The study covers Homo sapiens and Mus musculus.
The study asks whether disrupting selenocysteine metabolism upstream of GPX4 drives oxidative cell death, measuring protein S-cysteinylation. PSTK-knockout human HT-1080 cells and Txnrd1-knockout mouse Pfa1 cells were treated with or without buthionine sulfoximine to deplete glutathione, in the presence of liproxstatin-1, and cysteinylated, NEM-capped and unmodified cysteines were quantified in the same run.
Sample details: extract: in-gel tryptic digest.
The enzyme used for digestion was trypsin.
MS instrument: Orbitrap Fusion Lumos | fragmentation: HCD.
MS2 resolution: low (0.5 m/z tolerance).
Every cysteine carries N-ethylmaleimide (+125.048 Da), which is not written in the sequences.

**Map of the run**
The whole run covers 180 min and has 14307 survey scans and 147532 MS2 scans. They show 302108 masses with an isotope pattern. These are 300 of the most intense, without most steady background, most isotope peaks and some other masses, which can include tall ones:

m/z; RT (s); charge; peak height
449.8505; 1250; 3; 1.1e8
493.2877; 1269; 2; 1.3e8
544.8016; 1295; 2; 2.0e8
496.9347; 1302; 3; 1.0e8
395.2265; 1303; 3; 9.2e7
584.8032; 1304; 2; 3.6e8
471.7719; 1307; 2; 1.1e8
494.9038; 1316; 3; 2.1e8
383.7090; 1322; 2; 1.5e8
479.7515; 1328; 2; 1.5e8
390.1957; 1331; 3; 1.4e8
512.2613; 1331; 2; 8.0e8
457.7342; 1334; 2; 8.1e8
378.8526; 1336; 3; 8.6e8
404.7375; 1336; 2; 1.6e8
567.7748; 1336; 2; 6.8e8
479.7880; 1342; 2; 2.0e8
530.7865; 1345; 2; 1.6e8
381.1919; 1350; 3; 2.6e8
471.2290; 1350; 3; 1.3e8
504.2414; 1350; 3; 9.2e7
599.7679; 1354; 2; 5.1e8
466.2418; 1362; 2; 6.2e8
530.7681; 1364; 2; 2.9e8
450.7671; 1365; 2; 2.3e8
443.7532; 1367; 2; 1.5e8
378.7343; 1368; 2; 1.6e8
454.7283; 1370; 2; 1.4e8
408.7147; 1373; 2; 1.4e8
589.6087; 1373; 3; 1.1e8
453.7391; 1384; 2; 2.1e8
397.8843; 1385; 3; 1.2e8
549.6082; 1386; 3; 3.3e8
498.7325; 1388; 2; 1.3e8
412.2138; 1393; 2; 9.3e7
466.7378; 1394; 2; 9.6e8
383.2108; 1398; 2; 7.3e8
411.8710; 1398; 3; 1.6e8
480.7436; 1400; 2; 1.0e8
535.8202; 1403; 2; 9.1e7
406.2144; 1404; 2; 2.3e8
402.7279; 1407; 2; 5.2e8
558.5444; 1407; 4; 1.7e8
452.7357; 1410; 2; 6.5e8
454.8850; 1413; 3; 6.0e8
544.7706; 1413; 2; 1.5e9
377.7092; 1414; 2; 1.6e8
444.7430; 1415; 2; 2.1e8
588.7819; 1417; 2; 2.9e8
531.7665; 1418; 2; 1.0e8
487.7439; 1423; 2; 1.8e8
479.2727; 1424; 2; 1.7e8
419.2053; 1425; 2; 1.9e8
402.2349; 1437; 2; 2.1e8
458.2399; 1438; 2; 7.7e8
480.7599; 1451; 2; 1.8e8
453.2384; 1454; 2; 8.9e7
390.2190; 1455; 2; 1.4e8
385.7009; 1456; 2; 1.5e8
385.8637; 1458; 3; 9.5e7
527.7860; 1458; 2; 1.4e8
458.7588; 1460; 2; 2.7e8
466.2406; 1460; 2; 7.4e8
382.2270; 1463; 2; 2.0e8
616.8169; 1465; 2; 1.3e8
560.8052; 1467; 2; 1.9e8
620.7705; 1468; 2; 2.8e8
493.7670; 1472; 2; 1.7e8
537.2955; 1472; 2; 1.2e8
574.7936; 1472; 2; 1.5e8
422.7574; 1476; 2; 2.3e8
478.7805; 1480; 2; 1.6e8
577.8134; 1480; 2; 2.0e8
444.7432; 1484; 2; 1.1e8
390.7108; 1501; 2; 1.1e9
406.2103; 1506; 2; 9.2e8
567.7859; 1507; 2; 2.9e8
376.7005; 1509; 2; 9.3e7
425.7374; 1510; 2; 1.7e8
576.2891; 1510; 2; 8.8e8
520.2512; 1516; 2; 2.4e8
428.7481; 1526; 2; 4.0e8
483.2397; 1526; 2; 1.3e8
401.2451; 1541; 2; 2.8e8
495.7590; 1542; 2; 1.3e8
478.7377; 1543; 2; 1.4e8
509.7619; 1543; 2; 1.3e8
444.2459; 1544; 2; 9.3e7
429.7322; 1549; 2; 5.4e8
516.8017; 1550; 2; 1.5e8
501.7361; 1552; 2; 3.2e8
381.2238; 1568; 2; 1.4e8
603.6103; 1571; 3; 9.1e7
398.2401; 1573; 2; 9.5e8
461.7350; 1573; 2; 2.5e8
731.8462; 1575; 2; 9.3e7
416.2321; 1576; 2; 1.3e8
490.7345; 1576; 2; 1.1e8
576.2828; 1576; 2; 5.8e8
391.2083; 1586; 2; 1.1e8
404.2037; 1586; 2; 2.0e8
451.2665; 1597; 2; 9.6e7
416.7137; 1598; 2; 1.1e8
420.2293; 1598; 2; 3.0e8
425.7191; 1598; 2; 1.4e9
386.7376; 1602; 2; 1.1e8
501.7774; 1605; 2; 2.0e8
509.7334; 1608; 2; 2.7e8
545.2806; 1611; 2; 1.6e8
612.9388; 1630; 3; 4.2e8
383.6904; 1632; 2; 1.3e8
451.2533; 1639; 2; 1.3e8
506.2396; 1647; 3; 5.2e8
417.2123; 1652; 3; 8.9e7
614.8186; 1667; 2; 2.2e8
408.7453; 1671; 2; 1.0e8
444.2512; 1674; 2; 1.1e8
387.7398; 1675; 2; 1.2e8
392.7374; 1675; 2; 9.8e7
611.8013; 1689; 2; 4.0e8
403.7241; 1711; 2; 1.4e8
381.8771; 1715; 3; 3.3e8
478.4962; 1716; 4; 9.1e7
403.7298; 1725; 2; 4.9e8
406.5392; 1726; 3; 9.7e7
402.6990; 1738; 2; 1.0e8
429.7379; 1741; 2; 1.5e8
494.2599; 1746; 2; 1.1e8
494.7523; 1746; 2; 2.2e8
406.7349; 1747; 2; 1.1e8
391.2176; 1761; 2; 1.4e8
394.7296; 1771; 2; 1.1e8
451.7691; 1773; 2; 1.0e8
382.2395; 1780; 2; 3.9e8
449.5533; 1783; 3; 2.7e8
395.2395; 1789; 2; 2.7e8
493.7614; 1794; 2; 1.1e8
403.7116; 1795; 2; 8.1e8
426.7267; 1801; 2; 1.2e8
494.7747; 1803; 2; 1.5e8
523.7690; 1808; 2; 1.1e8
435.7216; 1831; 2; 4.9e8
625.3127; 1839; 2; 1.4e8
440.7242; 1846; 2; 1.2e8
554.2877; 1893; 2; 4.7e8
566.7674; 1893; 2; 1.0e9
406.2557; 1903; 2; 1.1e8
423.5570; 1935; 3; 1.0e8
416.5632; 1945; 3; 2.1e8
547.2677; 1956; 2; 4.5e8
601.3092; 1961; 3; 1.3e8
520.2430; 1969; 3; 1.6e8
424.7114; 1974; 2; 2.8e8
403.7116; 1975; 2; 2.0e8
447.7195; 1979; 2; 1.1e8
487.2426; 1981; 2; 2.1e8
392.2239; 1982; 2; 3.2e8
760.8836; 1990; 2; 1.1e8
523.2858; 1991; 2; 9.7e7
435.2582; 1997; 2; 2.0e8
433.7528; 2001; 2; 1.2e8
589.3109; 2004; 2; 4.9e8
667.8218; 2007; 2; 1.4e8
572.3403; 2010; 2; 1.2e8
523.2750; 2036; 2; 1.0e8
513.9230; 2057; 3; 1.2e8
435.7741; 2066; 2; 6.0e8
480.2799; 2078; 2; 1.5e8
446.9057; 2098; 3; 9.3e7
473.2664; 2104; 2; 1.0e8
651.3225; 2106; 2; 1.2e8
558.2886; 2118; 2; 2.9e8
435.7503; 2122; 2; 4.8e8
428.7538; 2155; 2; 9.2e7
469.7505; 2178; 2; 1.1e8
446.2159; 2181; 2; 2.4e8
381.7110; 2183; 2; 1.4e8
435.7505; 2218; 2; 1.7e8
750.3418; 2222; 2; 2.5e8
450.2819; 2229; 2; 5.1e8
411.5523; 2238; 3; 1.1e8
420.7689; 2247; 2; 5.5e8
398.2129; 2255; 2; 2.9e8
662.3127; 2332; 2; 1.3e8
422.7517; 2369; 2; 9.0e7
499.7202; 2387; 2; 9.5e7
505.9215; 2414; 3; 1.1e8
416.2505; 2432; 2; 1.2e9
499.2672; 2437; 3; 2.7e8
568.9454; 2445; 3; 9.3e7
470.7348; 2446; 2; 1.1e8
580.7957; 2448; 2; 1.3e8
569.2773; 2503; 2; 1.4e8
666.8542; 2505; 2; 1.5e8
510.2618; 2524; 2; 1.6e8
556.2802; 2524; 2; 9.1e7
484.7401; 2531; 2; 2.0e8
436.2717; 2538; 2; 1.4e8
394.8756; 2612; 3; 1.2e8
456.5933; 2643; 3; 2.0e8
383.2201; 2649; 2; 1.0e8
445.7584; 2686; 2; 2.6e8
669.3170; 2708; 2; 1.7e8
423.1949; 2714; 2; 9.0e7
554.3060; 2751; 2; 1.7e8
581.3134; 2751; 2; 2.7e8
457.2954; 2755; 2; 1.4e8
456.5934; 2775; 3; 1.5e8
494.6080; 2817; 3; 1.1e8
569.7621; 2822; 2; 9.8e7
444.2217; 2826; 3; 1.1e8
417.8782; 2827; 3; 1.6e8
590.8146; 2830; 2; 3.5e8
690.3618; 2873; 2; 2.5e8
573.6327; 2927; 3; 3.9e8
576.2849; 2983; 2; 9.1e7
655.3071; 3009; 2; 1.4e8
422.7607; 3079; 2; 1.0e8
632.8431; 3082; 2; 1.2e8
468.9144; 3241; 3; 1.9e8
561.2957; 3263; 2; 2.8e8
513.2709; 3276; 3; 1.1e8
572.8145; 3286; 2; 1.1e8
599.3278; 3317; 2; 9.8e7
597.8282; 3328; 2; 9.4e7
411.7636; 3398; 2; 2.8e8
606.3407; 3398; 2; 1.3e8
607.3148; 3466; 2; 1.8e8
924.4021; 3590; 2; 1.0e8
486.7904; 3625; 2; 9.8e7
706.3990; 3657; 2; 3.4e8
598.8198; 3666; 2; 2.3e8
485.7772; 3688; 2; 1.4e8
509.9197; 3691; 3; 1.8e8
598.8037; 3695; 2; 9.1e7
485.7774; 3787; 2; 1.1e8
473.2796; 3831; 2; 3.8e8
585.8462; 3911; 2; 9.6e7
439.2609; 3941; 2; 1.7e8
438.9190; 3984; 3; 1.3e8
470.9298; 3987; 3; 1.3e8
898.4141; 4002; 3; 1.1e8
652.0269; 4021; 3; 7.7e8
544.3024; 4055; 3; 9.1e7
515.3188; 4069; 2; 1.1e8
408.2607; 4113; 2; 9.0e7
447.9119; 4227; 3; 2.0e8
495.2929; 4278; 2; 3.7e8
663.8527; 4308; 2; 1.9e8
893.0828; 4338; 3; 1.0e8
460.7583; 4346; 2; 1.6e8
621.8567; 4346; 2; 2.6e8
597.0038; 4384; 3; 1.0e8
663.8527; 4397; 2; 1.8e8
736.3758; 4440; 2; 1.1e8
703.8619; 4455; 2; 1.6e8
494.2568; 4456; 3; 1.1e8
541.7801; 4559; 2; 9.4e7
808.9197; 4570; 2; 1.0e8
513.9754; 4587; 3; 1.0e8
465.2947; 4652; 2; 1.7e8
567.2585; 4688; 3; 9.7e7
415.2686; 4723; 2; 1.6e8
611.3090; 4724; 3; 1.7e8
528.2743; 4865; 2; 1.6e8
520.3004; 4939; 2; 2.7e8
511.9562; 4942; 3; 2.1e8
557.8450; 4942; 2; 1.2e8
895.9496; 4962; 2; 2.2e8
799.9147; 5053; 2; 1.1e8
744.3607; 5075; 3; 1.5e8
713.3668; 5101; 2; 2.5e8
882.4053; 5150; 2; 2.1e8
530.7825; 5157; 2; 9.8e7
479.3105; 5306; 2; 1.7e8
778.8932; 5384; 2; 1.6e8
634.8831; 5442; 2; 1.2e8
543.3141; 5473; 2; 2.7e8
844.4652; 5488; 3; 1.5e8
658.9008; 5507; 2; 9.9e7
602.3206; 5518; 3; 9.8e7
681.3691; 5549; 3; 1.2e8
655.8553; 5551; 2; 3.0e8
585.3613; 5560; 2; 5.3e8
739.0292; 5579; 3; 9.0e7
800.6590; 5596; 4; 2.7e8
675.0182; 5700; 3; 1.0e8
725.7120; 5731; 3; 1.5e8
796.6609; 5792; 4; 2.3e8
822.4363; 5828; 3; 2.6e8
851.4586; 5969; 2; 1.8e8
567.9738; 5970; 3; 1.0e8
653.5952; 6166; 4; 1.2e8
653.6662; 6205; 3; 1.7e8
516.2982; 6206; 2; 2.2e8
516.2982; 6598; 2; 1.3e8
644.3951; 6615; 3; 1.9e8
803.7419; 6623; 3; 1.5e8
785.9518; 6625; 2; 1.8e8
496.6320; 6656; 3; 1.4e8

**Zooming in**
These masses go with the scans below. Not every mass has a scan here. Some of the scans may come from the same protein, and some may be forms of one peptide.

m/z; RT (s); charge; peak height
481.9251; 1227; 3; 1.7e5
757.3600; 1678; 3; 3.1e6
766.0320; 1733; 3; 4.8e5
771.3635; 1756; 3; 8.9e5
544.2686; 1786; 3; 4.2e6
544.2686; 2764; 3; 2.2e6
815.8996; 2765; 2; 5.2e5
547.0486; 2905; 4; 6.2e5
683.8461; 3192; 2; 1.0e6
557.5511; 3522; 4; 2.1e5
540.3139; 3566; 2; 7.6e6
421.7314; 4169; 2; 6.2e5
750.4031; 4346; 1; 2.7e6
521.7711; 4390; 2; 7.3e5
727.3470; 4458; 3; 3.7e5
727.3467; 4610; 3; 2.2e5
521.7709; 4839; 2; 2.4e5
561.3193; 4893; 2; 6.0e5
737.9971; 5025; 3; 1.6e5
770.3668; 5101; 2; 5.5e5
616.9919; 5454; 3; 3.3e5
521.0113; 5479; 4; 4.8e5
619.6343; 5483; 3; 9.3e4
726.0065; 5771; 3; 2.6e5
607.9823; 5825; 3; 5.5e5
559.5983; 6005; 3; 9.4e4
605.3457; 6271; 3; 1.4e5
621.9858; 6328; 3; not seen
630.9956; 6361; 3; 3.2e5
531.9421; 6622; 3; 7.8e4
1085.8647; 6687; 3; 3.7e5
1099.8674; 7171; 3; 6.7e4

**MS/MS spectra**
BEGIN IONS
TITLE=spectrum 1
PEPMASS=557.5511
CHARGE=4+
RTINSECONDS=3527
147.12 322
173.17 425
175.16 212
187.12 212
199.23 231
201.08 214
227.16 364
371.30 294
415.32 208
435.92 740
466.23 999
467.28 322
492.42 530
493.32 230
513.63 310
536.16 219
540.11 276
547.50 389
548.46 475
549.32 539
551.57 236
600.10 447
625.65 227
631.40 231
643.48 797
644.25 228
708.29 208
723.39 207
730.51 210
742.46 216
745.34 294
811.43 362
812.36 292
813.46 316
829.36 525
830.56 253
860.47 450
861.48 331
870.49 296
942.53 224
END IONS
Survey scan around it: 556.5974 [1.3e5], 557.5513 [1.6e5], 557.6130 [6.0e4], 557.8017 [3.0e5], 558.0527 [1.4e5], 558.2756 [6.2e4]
Ion assignments: none
Assignment: not identified

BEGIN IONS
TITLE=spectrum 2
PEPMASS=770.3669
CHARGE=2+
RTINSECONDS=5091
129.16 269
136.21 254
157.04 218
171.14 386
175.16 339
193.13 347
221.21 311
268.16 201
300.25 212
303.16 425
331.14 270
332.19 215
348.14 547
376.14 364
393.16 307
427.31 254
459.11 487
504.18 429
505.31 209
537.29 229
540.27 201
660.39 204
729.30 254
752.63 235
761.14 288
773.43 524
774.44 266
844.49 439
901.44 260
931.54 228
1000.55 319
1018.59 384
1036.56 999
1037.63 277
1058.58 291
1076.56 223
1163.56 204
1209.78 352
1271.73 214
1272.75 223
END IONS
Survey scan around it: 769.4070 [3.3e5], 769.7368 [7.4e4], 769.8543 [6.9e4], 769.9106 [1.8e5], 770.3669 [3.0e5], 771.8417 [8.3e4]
Ion assignments:
193.13  y2
348.14  a2
376.14  b2
504.18  b3
729.30  y7
761.14  p-H2O^2+
1036.56  y10
1037.63  y10 iso1
1058.58  b8-H2O
1076.56  b8
1163.56  b9
Assignment: CFQPPIHQSLASS
Probability: 0.99
From: Cytoplasmic FMR1-interacting protein 1 (CYFIP1, Q7L576, Homo sapiens)

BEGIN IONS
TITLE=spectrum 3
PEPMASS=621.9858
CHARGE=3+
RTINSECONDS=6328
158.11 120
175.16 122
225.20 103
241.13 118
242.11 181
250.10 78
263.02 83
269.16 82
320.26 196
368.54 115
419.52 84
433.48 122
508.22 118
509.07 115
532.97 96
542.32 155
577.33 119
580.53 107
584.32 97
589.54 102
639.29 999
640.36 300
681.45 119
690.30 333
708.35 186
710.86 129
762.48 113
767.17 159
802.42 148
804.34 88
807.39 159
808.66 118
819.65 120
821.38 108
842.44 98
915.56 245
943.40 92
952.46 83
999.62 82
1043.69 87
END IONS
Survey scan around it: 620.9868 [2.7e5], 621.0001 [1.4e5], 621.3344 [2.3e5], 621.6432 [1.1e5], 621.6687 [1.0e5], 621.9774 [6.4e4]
Ion assignments:
158.11  y1-NH3
175.16  y1
320.26  y7^2+
508.22  b5
542.32  y6
577.33  b6-H2O
639.29  y7
640.36  y7 iso1
681.45  b13-H2O^2+
690.30  b13^2+ or b7-H2O
708.35  b7
802.42  y8
821.38  b8
915.56  y9
1043.69  y10
Assignment: [+42.0106]-M[+15.9949]GGFGSIIQLYPGGGPVR
Probability: 0.30
Other candidates: another sequence or form 0.70
From: tRNA (adenine(58)-N(1))-methyltransferase non-catalytic subunit TRM6 (TRMT6, Q9UJA5, Homo sapiens), if the peptide is right

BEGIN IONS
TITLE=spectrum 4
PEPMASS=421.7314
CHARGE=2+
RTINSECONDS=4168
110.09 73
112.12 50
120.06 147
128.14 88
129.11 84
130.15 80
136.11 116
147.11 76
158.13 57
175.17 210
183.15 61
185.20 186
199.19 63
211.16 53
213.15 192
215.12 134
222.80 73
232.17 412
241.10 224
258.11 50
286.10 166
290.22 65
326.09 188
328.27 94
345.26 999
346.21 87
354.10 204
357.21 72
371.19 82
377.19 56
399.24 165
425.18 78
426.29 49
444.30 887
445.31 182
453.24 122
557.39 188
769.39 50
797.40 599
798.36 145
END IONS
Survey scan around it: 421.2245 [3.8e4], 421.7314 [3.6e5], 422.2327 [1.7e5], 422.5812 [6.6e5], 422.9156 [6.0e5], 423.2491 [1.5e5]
Ion assignments:
158.13  y1-NH3
175.17  y1
215.12  y2-NH3
222.80  y4^2+
232.17  y2
258.11  a2
286.10  b2
328.27  y3-NH3
345.26  y3
371.19  a3
399.24  b3
444.30  y4
445.31  y4 iso1
557.39  y5
Assignment: CGLVIGR
Probability: 0.99
From: Far upstream element-binding protein 2 (KHSRP, Q92945, Homo sapiens)

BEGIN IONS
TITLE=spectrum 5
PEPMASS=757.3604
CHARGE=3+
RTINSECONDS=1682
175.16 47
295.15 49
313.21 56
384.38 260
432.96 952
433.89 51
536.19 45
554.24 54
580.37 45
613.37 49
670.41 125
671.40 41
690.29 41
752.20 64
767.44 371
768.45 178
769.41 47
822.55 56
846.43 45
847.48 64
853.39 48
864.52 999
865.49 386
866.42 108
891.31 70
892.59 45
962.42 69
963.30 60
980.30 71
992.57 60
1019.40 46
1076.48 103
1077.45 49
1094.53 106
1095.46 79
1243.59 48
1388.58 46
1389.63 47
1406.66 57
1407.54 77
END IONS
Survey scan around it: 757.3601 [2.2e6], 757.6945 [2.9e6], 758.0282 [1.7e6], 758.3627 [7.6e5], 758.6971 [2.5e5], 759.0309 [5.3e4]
Ion assignments:
175.16  y1
384.38  y9^2+
432.96  y10^2+
536.19  b9-H2O
554.24  b9
613.37  y7
670.41  y8
671.40  y8 iso1
690.29  b11-H2O
767.44  y9
768.45  y9 iso1
846.43  y10-H2O
847.48  y10-NH3
864.52  y10
865.49  y10 iso1
962.42  b15-H2O
992.57  y11
1019.40  b16-H2O
1076.48  b17-H2O
1077.45  b17-H2O iso1
1094.53  b17
1095.46  b17 iso1
1388.58  b20-H2O
1389.63  b20-NH3
1406.66  b20
Assignment: GGGGPGGGGPGGGSAGGPSQPPGGGGPGIR
Probability: 0.90
From: Far upstream element-binding protein 2 (KHSRP, Q92945, Homo sapiens)

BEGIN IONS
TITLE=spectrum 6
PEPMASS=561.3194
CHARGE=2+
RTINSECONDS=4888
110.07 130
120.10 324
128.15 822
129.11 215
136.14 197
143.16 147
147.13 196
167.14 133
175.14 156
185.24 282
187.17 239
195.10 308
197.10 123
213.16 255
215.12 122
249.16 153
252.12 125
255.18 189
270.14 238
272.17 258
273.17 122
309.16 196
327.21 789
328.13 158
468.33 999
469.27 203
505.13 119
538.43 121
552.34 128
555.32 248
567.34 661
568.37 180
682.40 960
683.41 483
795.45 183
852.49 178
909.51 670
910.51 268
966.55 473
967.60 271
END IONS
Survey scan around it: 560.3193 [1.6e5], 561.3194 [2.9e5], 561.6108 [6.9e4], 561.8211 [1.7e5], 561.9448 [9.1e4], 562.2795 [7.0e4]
Ion assignments:
128.15  a1
175.14  y1
185.24  a2
195.10  b2-H2O
213.16  b2
252.12  b3-H2O
255.18  y2-NH3
270.14  b3
272.17  y2
309.16  b4-H2O
327.21  b4
468.33  y4
469.27  y4 iso1
552.34  p-H2O^2+
555.32  b6
567.34  y5
568.37  y5 iso1
682.40  y6
683.41  y6 iso1
795.45  y7
852.49  y8
909.51  y9
910.51  y9 iso1
966.55  y10
967.60  y10 iso1
Assignment: [+42.0106]-IGGGIDVPVPR
Probability: 0.85
Other candidates: another sequence or form 0.15
From: Far upstream element-binding protein 2 (KHSRP, Q92945, Homo sapiens)

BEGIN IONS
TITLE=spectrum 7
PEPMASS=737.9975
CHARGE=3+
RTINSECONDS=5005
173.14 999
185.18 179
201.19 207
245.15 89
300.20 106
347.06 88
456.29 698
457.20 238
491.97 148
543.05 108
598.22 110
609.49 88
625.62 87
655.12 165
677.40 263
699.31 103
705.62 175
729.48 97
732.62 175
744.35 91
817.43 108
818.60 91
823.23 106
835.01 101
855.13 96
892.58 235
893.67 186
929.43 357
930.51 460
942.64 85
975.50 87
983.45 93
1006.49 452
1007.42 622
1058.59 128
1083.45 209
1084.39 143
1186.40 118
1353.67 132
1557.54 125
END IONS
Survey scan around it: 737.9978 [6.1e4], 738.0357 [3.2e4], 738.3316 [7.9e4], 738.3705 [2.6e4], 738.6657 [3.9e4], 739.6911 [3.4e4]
Ion assignments:
173.14  a2
201.19  b2
456.29  y4
457.20  y4 iso1
598.22  y10^2+
677.40  y12^2+
835.01  y14^2+
892.58  y15^2+
929.43  y8
1006.49  y16^2+
1058.59  y9
1353.67  y12
Assignment: TVCDWETGHEPFNDPALR
Probability: 0.90
From: Cytoplasmic FMR1-interacting protein 1 (CYFIP1, Q7L576, Homo sapiens)

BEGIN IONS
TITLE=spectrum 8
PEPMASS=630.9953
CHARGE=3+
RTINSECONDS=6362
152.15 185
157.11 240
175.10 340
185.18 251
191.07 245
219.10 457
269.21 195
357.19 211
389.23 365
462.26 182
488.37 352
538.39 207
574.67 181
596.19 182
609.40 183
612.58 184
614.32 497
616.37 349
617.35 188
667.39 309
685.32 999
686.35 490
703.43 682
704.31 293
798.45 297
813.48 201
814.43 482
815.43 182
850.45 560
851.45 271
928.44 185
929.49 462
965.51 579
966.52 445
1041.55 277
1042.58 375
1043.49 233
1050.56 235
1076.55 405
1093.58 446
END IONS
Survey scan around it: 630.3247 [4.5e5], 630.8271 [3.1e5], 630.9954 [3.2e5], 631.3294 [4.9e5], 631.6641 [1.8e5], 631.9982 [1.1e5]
Ion assignments:
152.15  a1
157.11  y1-H2O
175.10  y1
191.07  b3^2+
389.23  y3
488.37  y4
538.39  y9-H2O^2+
614.32  b5
616.37  y5
617.35  y5 iso1
685.32  b6
686.35  b6 iso1
703.43  y6
704.31  y6 iso1
798.45  b7
850.45  y7
851.45  y7 iso1
965.51  y8
966.52  y8 iso1
1041.55  b9
1093.58  y9
Assignment: [+42.0106]-HTVYAALQDFSQVTLR
Probability: 0.50
Other candidates: another sequence or form 0.50
From: Cytoplasmic FMR1-interacting protein 1 (CYFIP1, Q7L576, Homo sapiens), if the peptide is right

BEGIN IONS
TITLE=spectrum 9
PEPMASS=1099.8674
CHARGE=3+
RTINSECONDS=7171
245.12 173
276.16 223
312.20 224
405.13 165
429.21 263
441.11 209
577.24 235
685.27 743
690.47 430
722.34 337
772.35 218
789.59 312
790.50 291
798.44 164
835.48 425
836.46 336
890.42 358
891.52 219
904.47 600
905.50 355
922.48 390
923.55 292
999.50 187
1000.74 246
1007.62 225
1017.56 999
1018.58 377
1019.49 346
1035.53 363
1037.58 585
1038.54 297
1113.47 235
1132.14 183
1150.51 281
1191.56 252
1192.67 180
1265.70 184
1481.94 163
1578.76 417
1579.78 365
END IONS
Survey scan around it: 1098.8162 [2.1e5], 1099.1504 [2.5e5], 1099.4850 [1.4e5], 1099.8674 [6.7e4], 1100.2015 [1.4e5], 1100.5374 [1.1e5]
Ion assignments:
276.16  y2
405.13  y3
577.24  y5
690.47  y6
722.34  b6
772.35  y7-NH3
789.59  y7
835.48  b7
890.42  y8
891.52  y8 iso1
904.47  b8-H2O
905.50  b8-H2O iso1
922.48  b8
923.55  b8 iso1
1035.53  b9
1037.58  y9
1038.54  y9 iso1
1132.14  y20^2+
1150.51  y10
1265.70  y11
1481.94  y13
1578.76  y14
1579.78  y14 iso1
Assignment: [+42.0106]-ISHLNDLSIPVDEEDPSEDIFTVLTAEEK
Probability: 0.55
Other candidates: another sequence or form 0.45
From: Pseudouridylate synthase 7 homolog (PUS7, Q96PZ0, Homo sapiens), if the peptide is right

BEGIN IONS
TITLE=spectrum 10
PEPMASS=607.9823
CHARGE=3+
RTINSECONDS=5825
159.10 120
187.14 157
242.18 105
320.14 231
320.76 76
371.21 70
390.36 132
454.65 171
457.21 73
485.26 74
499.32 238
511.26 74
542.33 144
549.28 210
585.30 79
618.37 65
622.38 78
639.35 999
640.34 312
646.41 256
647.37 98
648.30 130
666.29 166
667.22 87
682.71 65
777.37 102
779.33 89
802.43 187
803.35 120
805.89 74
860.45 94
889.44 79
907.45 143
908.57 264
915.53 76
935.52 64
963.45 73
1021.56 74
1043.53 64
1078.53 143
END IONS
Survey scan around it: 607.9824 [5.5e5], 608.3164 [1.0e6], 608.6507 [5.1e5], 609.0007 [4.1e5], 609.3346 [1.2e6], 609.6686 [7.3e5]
Ion assignments:
187.14  b2-H2O
320.14  y7^2+
371.21  y3
390.36  b8^2+
454.65  b9^2+
485.26  y5
511.26  b10^2+
542.33  y6
622.38  y7-NH3
639.35  y7
640.34  y7 iso1
648.30  b7-H2O
666.29  b7
667.22  b7 iso1
779.33  b8
802.43  y8
803.35  y8 iso1
889.44  b9-H2O
907.45  b9
915.53  y9
1043.53  y10
Assignment: M[+15.9949]GGFGSIIQLYPGGGPVR
Probability: 0.90
From: tRNA (adenine(58)-N(1))-methyltransferase non-catalytic subunit TRM6 (TRMT6, Q9UJA5, Homo sapiens)

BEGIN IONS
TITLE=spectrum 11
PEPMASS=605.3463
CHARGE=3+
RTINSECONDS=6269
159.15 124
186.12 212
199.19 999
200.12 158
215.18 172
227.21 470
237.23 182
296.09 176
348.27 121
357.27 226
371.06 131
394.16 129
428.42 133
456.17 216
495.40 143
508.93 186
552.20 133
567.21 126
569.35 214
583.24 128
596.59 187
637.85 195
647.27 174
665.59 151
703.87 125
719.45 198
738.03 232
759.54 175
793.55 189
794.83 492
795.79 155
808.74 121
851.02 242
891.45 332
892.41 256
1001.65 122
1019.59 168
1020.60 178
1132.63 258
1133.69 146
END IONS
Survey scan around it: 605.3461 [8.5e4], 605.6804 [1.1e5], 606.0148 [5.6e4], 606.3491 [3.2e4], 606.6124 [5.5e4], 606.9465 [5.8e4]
Ion assignments:
199.19  a2
227.21  b2
296.09  y2
567.21  y9^2+ or b10^2+
583.24  b5
738.03  y12^2+
794.83  y13^2+
851.02  y14^2+
891.45  y7
1019.59  y8
1020.60  b9
1132.63  y9
Assignment: ILLENVLKPLHFTYN
Probability: 0.99
From: Ubiquitin-protein ligase E3C (UBE3C, Q15386, Homo sapiens)

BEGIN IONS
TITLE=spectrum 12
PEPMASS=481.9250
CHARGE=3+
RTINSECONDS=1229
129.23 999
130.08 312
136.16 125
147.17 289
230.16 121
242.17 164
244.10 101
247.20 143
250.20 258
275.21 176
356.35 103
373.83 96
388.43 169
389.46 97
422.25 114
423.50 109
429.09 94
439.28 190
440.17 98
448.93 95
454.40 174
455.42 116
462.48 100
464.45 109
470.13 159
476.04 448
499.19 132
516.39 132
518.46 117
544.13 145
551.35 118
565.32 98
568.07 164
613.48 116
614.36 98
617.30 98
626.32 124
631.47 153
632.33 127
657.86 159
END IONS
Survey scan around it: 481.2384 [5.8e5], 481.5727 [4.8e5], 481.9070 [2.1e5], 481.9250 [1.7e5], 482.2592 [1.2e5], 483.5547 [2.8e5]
Ion assignments:
129.23  y1-H2O
147.17  y1
476.04  p-H2O^3+
516.39  b5
613.48  b6
617.30  y5
657.86  y12^2+
Assignment: [+42.0106]-SSLEGPTILDIEK
Probability: 0.75
Other candidates: another sequence or form 0.25
From: Cytoplasmic FMR1-interacting protein 1 (CYFIP1, Q7L576, Homo sapiens), if the peptide is right

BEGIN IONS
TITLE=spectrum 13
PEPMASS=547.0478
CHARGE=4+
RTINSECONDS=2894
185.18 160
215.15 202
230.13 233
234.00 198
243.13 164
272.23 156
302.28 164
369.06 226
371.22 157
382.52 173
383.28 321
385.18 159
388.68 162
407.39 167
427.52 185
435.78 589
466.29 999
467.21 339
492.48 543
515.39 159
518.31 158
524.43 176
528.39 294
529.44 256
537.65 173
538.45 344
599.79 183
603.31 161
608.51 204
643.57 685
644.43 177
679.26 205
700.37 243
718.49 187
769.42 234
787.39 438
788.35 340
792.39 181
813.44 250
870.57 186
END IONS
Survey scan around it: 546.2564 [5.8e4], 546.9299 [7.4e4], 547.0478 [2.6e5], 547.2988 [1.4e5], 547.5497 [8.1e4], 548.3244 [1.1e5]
Ion assignments:
185.18  y3^2+
272.23  y2
302.28  y5^2+
383.28  b4-NH3
407.39  y7^2+
435.78  y8^2+
466.29  y4
467.21  y4 iso1
492.48  y9^2+
528.39  b5
537.65  b11^2+
599.79  y11^2+
603.31  y5
643.57  y12^2+
700.37  b7
769.42  b8-H2O
787.39  b8
813.44  y7
870.57  y8
Assignment: KLASQGDSISSQLGPIHPPPR
Probability: 0.99
From: Far upstream element-binding protein 2 (KHSRP, Q92945, Homo sapiens)

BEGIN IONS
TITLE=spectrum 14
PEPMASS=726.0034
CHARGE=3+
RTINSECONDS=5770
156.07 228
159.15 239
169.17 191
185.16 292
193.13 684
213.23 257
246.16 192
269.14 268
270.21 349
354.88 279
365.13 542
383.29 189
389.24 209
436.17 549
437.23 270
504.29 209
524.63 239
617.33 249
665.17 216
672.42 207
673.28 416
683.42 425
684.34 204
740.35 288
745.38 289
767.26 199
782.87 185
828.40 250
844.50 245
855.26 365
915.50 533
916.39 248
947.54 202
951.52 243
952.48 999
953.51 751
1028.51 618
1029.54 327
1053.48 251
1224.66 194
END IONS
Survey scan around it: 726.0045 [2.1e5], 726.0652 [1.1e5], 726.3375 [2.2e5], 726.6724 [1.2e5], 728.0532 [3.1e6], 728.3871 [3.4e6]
Ion assignments:
269.14  y5^2+
365.13  b4
389.24  y4
436.17  b5
740.35  y7
855.26  y8
951.52  b20^2+
952.48  y9
953.51  y9 iso1
1053.48  y10
1224.66  b13
Assignment: IGGDAATTVNNSTPDFGFGGQK + a sodium ion in place of a proton (+21.982 Da) (site open)
Probability: 0.40
Other candidates: another sequence or form 0.60
From: Far upstream element-binding protein 2 (KHSRP, Q92945, Homo sapiens), if the peptide is right

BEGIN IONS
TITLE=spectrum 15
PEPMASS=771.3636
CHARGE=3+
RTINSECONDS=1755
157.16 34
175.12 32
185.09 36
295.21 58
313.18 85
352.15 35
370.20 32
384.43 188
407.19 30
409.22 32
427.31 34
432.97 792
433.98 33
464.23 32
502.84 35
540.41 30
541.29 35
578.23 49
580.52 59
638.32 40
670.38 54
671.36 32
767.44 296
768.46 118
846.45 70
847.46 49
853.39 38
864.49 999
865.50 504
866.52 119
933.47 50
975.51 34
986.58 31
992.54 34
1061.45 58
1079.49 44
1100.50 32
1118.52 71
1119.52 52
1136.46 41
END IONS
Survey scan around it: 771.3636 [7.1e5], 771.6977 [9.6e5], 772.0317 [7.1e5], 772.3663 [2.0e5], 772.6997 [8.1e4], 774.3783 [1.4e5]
Ion assignments:
175.12  y1
384.43  y9^2+
407.19  b6-H2O
432.97  y10^2+ or b13^2+
464.23  b7-H2O
502.84  b15-H2O^2+
578.23  b9-H2O
670.38  y8
767.44  y9
768.46  y9 iso1
864.49  y10
865.50  y10 iso1
933.47  b14-H2O
992.54  y11
1118.52  b17-H2O
1119.52  b17-H2O iso1
1136.46  b17
Assignment: [+42.0106]-GGGGPGGGGPGGGSAGGPSQPPGGGGPGIR
Probability: 0.35
Other candidates: another sequence or form 0.65
From: Far upstream element-binding protein 2 (KHSRP, Q92945, Homo sapiens), if the peptide is right

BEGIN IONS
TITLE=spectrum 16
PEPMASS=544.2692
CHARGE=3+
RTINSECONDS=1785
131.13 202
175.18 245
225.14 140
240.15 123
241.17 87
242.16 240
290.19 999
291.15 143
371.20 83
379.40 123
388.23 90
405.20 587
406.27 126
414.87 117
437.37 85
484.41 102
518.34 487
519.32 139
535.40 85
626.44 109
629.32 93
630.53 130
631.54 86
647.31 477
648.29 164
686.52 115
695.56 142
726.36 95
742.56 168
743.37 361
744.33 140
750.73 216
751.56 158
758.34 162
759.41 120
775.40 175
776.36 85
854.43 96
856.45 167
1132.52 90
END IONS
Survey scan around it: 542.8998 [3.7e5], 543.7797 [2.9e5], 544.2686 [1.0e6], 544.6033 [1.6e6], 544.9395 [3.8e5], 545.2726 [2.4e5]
Ion assignments:
175.18  y1
240.15  b2-H2O
379.40  b6-H2O^2+
388.23  b6^2+ or b3-NH3
405.20  b3
406.27  b3 iso1
484.41  y8-H2O^2+
518.34  b4
519.32  b4 iso1
629.32  b5-NH3
758.34  b6-NH3
775.40  b6
776.36  b6 iso1
856.45  y7
Assignment: QEM[+15.9949]LKEMPLQDPR
Probability: 0.55
Other candidates: another sequence or form 0.45
From: Ubiquinol-cytochrome-c reductase complex assembly factor 3 (UQCC3, Q6UW78, Homo sapiens), if the peptide is right

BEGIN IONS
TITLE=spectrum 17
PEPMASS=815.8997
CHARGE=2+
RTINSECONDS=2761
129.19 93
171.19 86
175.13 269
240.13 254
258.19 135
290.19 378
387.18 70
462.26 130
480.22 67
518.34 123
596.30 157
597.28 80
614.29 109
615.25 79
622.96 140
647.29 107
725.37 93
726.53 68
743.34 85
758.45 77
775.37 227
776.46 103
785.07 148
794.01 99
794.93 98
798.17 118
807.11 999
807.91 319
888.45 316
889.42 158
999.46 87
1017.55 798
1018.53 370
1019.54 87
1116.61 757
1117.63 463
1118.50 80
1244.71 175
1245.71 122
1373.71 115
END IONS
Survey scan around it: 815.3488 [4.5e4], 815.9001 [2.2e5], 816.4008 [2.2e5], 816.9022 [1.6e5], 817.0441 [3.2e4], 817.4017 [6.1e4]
Ion assignments:
175.13  y1
240.13  b2-H2O
258.19  b2
518.34  b4
622.96  b10^2+
725.37  y6
758.45  b6-NH3
775.37  b6
776.46  b6 iso1
807.11  p-H2O^2+
888.45  b7-H2O
1116.61  b9
1117.63  b9 iso1
1244.71  b10
1245.71  b10 iso1
1373.71  y11
Assignment: QEM[+15.9949]LKEMPLQDPR
Probability: 0.98
From: Ubiquinol-cytochrome-c reductase complex assembly factor 3 (UQCC3, Q6UW78, Homo sapiens)

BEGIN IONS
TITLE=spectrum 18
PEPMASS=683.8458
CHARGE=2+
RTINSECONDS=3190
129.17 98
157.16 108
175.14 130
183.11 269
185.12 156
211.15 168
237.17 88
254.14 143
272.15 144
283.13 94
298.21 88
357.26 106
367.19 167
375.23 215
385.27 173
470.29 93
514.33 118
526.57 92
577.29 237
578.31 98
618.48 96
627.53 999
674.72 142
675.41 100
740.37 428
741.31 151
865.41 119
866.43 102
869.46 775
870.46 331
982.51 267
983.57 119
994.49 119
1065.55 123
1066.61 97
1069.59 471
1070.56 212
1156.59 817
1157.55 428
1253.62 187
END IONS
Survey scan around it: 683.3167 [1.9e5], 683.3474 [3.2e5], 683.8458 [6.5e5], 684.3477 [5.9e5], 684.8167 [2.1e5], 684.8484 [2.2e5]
Ion assignments:
157.16  y1-H2O
175.14  y1
183.11  a2
211.15  b2
298.21  b3
357.26  a4 or y3-H2O
367.19  b4-H2O
375.23  y3
385.27  b4
470.29  a5
577.29  y5
578.31  y5 iso1
618.48  y11-H2O^2+
627.53  y11^2+
674.72  p-H2O^2+
740.37  y6
741.31  y6 iso1
869.46  y7
870.46  y7 iso1
982.51  y8
983.57  y8 iso1
1069.59  y9
1070.56  y9 iso1
1156.59  y10
1157.55  y10 iso1
1253.62  y11
Assignment: LPSSIEYSDLSR
Probability: 0.99
From: Ubiquitin-protein ligase E3C (UBE3C, Q15386, Homo sapiens)

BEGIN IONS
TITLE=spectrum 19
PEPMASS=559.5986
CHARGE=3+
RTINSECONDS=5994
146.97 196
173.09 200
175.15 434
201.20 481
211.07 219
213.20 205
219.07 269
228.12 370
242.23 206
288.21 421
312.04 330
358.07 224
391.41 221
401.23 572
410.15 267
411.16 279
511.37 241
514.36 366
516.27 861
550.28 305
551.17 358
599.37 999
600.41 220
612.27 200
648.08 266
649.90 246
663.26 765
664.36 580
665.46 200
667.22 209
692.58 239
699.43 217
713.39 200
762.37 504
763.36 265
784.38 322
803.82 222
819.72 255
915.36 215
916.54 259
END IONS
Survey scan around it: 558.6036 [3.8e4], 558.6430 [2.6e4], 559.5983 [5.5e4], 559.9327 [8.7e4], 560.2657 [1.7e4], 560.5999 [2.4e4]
Ion assignments:
175.15  y1
201.20  y3^2+
211.07  b2-NH3
228.12  b2
288.21  y2
401.23  y3
410.15  b4-NH3
516.27  y4
663.26  y5
762.37  y6
763.36  y6 iso1
784.38  b6
915.36  b7
Assignment: VQQACEMVM[+15.9949]DILR
Probability: 0.99
From: Far upstream element-binding protein 2 (KHSRP, Q92945, Homo sapiens)

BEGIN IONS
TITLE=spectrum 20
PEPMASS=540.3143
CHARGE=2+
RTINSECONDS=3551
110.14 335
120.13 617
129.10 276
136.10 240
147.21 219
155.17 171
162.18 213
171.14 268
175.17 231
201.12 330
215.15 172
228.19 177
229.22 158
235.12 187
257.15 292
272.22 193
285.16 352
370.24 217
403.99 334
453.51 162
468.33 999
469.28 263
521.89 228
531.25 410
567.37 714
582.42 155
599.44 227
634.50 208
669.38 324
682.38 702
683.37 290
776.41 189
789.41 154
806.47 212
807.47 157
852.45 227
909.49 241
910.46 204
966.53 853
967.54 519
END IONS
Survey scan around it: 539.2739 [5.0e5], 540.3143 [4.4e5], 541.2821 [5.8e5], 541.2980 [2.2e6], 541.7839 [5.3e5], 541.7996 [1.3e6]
Compared with scan 6, the neutral mass is about 42.01 Da lighter. The peaks in common include that scan's y1, y2, y4, y5, y6, y8, y9 and y10. Moved by the same mass: that scan's b2 to 171.14, b3 to 228.19, b4 to 285.16.
Ion assignments:
171.14  b2
175.17  y1
228.19  b3
257.15  a4
272.22  y2
285.16  b4
370.24  a5
468.33  y4
469.28  y4 iso1
531.25  p-H2O^2+
567.37  y5
682.38  y6
683.37  y6 iso1
852.45  y8
909.49  y9
966.53  y10
967.54  y10 iso1
Assignment: IGGGIDVPVPR
Probability: 0.99
From: Far upstream element-binding protein 2 (KHSRP, Q92945, Homo sapiens)

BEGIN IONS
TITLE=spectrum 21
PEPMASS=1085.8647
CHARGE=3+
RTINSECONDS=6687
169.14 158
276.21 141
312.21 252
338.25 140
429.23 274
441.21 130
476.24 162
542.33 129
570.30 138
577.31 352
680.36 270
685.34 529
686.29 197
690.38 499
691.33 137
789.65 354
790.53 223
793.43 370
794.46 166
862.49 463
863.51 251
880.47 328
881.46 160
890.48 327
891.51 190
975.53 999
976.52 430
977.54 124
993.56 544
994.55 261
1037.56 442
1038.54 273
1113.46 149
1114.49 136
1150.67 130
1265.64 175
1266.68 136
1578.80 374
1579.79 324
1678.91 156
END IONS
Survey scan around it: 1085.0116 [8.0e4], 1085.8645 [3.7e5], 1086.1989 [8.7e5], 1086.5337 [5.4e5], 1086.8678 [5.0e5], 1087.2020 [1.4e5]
Ion assignments:
276.21  y2
338.25  b3
441.21  b8^2+
476.24  y4
577.31  y5
680.36  b6
690.38  y6
691.33  y6 iso1
789.65  y14^2+ or y7
793.43  b7
794.46  b7 iso1
862.49  b8-H2O
863.51  b8-H2O iso1
880.47  b8
881.46  b8 iso1
890.48  y8
891.51  y8 iso1
975.53  b9-H2O
993.56  b9
994.55  b9 iso1
1037.56  y9
1038.54  y9 iso1
1150.67  y10
1265.64  y11
1266.68  y11 iso1
1578.80  y14
1579.79  y14 iso1
Assignment: ISHLNDLSIPVDEEDPSEDIFTVLTAEEK
Probability: 0.99
From: Pseudouridylate synthase 7 homolog (PUS7, Q96PZ0, Homo sapiens)

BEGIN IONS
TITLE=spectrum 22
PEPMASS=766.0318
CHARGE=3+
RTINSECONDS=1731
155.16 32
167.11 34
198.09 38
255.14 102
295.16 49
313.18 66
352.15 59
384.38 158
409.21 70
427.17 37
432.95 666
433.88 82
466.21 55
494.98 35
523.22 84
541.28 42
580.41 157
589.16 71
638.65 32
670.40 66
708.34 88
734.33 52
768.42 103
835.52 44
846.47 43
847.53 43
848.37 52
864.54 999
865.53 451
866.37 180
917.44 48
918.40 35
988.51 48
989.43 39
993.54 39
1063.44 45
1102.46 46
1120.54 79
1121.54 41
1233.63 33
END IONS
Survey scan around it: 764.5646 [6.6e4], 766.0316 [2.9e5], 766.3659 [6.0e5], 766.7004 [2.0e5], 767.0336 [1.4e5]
Ion assignments:
198.09  b3
255.14  b4
352.15  b5
384.38  y9^2+
409.21  b6
432.95  y10^2+
466.21  b7
523.22  b8
580.41  b9
670.40  y8
734.33  b11
846.47  y10-H2O
847.53  y10-NH3
848.37  b13
864.54  y10
865.53  y10 iso1
917.44  b14-H2O
918.40  b14-H2O iso1
988.51  b15-H2O
1063.44  b16
1102.46  b17-H2O
1120.54  b17
1121.54  b17 iso1
1233.63  y14
Assignment: [+26.0157]-GGGGPGGGGPGGGSAGGPSQPPGGGGPGIR
Probability: 0.40
Other candidates: another sequence or form 0.60
From: Far upstream element-binding protein 2 (KHSRP, Q92945, Homo sapiens), if the peptide is right

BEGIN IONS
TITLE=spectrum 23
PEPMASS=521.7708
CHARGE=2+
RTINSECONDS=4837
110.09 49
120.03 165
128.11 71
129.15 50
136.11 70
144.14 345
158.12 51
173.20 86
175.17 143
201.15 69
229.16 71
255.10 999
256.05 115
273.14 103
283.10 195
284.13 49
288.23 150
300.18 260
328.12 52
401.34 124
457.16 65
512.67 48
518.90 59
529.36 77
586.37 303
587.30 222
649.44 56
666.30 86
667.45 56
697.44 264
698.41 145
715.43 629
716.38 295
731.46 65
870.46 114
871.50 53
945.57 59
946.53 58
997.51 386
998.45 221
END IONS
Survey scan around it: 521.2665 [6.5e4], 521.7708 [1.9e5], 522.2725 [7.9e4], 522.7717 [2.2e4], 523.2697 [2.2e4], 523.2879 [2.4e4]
Ion assignments:
158.12  y1-NH3
175.17  y1
201.15  a1
288.23  y2
300.18  a2
328.12  b2
401.34  y3
457.16  b3
529.36  y4
586.37  y5
697.44  y6-H2O
715.43  y6
716.38  y6 iso1
Assignment: CVEGQLLR
Probability: 0.99
From: Pseudouridylate synthase 7 homolog (PUS7, Q96PZ0, Homo sapiens)

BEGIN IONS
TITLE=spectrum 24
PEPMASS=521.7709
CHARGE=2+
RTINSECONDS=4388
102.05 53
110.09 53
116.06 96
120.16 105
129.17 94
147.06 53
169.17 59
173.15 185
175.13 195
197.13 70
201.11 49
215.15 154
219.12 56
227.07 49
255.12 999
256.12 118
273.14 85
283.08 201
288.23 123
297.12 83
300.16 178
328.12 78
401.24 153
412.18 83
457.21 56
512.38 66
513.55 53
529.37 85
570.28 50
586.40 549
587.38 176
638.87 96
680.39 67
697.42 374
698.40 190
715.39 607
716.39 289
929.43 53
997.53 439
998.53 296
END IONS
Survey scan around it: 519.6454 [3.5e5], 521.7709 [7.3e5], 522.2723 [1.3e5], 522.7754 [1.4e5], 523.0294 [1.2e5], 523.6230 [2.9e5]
The same precursor as scan 23, but 7 min earlier. Shared peaks include scan 23's b2, b3, y1, y2, y3, y4, y5 and y6.
Ion assignments:
175.13  y1
201.11  a1
288.23  y2
300.16  a2
328.12  b2
401.24  y3
457.21  b3
512.38  y4-NH3
529.37  y4
586.40  y5
587.38  y5 iso1
697.42  y6-H2O
715.39  y6
716.39  y6 iso1
Assignment: CVEGQLLR
Probability: 0.99
From: Pseudouridylate synthase 7 homolog (PUS7, Q96PZ0, Homo sapiens)

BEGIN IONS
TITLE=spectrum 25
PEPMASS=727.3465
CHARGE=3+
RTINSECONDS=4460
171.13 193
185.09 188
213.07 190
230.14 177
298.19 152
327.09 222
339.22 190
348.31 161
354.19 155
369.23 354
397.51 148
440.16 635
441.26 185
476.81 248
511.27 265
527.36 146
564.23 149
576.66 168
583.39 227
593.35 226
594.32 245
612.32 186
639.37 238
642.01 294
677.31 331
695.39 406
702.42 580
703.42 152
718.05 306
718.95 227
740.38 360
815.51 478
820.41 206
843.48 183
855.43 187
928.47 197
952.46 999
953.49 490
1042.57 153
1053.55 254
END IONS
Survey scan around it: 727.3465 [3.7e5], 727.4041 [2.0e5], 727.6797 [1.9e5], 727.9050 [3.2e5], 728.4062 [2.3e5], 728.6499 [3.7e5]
Ion assignments:
185.09  b4^2+
369.23  b4
440.16  b5
441.26  b5 iso1
476.81  y9^2+
511.27  b6
527.36  y10^2+
564.23  b12^2+
593.35  y6
594.32  b7-H2O
612.32  b7
695.39  b8-H2O
740.38  y7
855.43  y8
952.46  y9
1053.55  y10
Assignment: [+26.0157]-IGGDAATTVNNSTPDFGFGGQK
Probability: 0.40
Other candidates: another sequence or form 0.60
From: Far upstream element-binding protein 2 (KHSRP, Q92945, Homo sapiens), if the peptide is right

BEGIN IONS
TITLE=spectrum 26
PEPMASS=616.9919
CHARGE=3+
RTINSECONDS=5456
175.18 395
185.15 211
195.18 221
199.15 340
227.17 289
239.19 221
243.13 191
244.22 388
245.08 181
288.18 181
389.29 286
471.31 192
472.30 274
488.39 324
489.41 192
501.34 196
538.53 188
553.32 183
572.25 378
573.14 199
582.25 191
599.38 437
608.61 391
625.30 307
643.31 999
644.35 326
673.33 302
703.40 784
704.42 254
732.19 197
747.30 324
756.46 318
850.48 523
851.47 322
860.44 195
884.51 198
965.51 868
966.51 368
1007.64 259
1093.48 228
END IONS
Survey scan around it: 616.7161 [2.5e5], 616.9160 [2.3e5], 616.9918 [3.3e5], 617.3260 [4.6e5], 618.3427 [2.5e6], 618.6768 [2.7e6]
Ion assignments:
175.18  y1
195.18  y3^2+
239.19  b2
288.18  y2
389.29  y3
471.31  y4-NH3
488.39  y4
501.34  b4
572.25  b5
599.38  y5-NH3
625.30  b6-H2O
643.31  b6
644.35  b6 iso1
703.40  y6
704.42  y6 iso1
756.46  y13^2+ or b7
850.48  y7
851.47  y7 iso1
884.51  b8
965.51  y8
966.51  y8 iso1
1093.48  y9
Assignment: HTVYAALQDFSQVTLR
Probability: 0.99
From: Cytoplasmic FMR1-interacting protein 1 (CYFIP1, Q7L576, Homo sapiens)

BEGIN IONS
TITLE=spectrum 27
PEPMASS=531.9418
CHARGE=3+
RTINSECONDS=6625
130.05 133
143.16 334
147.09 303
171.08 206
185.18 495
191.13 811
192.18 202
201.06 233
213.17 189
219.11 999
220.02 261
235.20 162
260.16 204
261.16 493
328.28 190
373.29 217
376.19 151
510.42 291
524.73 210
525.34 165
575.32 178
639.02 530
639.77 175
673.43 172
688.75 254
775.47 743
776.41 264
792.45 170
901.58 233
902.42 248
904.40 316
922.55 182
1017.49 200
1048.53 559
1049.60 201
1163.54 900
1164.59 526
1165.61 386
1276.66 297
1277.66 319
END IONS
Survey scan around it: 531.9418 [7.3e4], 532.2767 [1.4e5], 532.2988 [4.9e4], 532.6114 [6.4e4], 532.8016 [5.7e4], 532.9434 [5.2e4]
Ion assignments:
130.05  y1-NH3
147.09  y1
191.13  a2
201.06  b2-H2O
219.11  b2
260.16  y2
373.29  y3
510.42  y4
524.73  y7^2+
639.02  y9^2+
673.43  y5
688.75  y10^2+
901.58  y6
1048.53  y7
1049.60  y7 iso1
1163.54  y8
1164.59  y8 iso1
1276.66  y9
Assignment: FAVLDFCYHLLK
Probability: 0.99
From: Cytoplasmic FMR1-interacting protein 1 (CYFIP1, Q7L576, Homo sapiens)

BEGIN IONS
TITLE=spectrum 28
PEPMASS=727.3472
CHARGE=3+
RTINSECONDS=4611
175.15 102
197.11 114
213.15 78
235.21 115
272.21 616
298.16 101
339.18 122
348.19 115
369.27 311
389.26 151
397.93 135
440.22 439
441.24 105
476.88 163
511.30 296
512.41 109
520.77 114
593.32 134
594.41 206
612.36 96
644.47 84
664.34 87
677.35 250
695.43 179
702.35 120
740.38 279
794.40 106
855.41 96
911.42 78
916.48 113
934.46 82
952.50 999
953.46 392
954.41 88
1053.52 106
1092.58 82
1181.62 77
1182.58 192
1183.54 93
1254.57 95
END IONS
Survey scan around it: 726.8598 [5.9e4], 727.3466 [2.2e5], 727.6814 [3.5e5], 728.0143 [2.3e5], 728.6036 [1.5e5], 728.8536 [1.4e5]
Ion assignments:
197.11  b2
369.27  b4
389.26  y4
440.22  b5
441.24  b5 iso1
476.88  y9^2+
511.30  b6
512.41  b6 iso1
520.77  b11^2+
593.32  y6
612.36  b7
695.43  b8-H2O
740.38  y7
794.40  b16^2+ or b9-H2O
855.41  y8
934.46  y9-H2O
952.50  y9
1053.52  y10
1254.57  y12
Assignment: [+26.0157]-IGGDAATTVNNSTPDFGFGGQK
Probability: 0.85
Other candidates: another sequence or form 0.15
From: Far upstream element-binding protein 2 (KHSRP, Q92945, Homo sapiens)

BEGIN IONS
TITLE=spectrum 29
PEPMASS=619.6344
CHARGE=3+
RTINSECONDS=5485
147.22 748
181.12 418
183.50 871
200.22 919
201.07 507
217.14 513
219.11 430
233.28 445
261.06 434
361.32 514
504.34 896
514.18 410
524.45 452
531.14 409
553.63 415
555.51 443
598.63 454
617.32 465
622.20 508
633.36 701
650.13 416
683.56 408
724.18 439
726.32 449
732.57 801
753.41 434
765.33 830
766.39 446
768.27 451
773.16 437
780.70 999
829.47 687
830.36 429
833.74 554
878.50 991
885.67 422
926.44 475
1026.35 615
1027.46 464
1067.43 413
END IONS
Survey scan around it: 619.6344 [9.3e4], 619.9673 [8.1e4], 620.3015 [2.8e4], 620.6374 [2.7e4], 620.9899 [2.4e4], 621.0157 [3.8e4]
Ion assignments:
147.22  y1
200.22  b2
650.13  y4
732.57  y11^2+
765.33  y5
766.39  y5 iso1
829.47  y13^2+
878.50  y6
Assignment: AKPPPPDEFLDCFQK
Probability: 0.99
From: Epidermal growth factor receptor kinase substrate 8 (EPS8, Q12929, Homo sapiens)

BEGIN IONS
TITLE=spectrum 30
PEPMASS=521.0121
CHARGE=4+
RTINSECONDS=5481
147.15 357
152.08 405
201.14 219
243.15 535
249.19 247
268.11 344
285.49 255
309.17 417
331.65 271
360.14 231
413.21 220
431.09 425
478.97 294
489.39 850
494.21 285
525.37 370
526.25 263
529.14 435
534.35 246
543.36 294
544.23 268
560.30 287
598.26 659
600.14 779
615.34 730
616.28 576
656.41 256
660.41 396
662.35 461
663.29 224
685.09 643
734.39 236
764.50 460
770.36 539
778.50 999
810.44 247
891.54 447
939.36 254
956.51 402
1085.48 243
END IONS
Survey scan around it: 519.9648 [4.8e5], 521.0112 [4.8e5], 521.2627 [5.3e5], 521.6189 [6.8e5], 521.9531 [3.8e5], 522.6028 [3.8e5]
Ion assignments:
147.15  y1
152.08  a1
309.17  b2
331.65  y5^2+
478.97  y7^2+
489.39  y12^3+
525.37  y4
529.14  b4
534.35  y8-H2O^2+
543.36  y8^2+
598.26  b5-H2O
600.14  y9^2+
656.41  y10^2+
662.35  y5
663.29  y5 iso1
685.09  y11^2+
770.36  b7
956.51  y7
1085.48  y8
Assignment: [+42.0106]-HEYGSPGILEFFHHQLK
Probability: 0.75
Other candidates: another sequence or form 0.25
From: Cytoplasmic FMR1-interacting protein 1 (CYFIP1, Q7L576, Homo sapiens) (or a close relative), if the peptide is right

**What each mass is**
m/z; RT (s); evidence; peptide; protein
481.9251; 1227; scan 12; [+42.0106]-SSLEGPTILDIEK (uncertain); CYFIP1, if the peptide is right
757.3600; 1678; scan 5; GGGGPGGGGPGGGSAGGPSQPPGGGGPGIR; KHSRP
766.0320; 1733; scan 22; [+26.0157]-GGGGPGGGGPGGGSAGGPSQPPGGGGPGIR (only a guess); KHSRP, if the peptide is right
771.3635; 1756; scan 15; [+42.0106]-GGGGPGGGGPGGGSAGGPSQPPGGGGPGIR (only a guess); KHSRP, if the peptide is right
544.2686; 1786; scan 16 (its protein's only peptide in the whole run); QEM[+15.9949]LKEMPLQDPR (uncertain); UQCC3, if the peptide is right (rests on one peptide)
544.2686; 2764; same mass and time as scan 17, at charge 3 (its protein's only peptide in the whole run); QEM[+15.9949]LKEMPLQDPR; UQCC3 (rests on one peptide)
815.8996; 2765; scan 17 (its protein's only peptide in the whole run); QEM[+15.9949]LKEMPLQDPR; UQCC3 (rests on one peptide)
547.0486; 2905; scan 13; KLASQGDSISSQLGPIHPPPR; KHSRP
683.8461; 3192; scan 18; LPSSIEYSDLSR; UBE3C
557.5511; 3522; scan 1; unassigned; -
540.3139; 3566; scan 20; IGGGIDVPVPR; KHSRP
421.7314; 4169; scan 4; CGLVIGR; KHSRP
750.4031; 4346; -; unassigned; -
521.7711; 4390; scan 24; CVEGQLLR; PUS7
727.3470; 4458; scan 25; [+26.0157]-IGGDAATTVNNSTPDFGFGGQK (only a guess); KHSRP, if the peptide is right
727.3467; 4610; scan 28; [+26.0157]-IGGDAATTVNNSTPDFGFGGQK; KHSRP
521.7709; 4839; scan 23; CVEGQLLR; PUS7
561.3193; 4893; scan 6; [+42.0106]-IGGGIDVPVPR; KHSRP
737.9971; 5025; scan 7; TVCDWETGHEPFNDPALR; CYFIP1
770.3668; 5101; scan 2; CFQPPIHQSLASS; CYFIP1
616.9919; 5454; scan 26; HTVYAALQDFSQVTLR; CYFIP1
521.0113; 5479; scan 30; [+42.0106]-HEYGSPGILEFFHHQLK (uncertain); CYFIP1 (or a close relative), if the peptide is right
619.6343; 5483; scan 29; AKPPPPDEFLDCFQK; EPS8
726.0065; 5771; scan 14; IGGDAATTVNNSTPDFGFGGQK + a sodium ion in place of a proton (+21.982 Da) (site open) (only a guess); KHSRP, if the peptide is right
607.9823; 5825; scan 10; M[+15.9949]GGFGSIIQLYPGGGPVR; TRMT6
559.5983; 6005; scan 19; VQQACEMVM[+15.9949]DILR; KHSRP
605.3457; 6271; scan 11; ILLENVLKPLHFTYN; UBE3C
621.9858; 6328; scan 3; [+42.0106]-M[+15.9949]GGFGSIIQLYPGGGPVR (only a guess); TRMT6, if the peptide is right
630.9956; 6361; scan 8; [+42.0106]-HTVYAALQDFSQVTLR (only a guess); CYFIP1, if the peptide is right
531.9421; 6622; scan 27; FAVLDFCYHLLK; CYFIP1
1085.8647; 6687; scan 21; ISHLNDLSIPVDEEDPSEDIFTVLTAEEK; PUS7
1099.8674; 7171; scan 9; [+42.0106]-ISHLNDLSIPVDEEDPSEDIFTVLTAEEK (uncertain); PUS7, if the peptide is right

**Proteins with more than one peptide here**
- Scans 2, 7, 26 and 27: 4 peptides of Cytoplasmic FMR1-interacting protein 1 (CYFIP1, Q7L576, Homo sapiens). These scans cover residues 478-493, 517-534, 1174-1185 and 1241-1253 of its 1253 residues. Scans 8, 12 and 30 may belong here too.
- Scans 4, 5, 6, 13, 19, 20 and 28: 6 peptides of Far upstream element-binding protein 2 (KHSRP, Q92945, Homo sapiens). These scans cover residues 41-70, 88-109, 122-142, 292-304, 321-331 and 436-442 of its 711 residues. Scans 14, 15, 22 and 25 may belong here too.
- Scans 11 and 18: 2 peptides of Ubiquitin-protein ligase E3C (UBE3C, Q15386, Homo sapiens). These scans cover residues 219-230 and 236-250 of its 1083 residues.
- Scans 21, 23 and 24: 2 peptides of Pseudouridylate synthase 7 homolog (PUS7, Q96PZ0, Homo sapiens). These scans cover residues 148-176 and 443-450 of its 661 residues. Scan 9 may belong here too.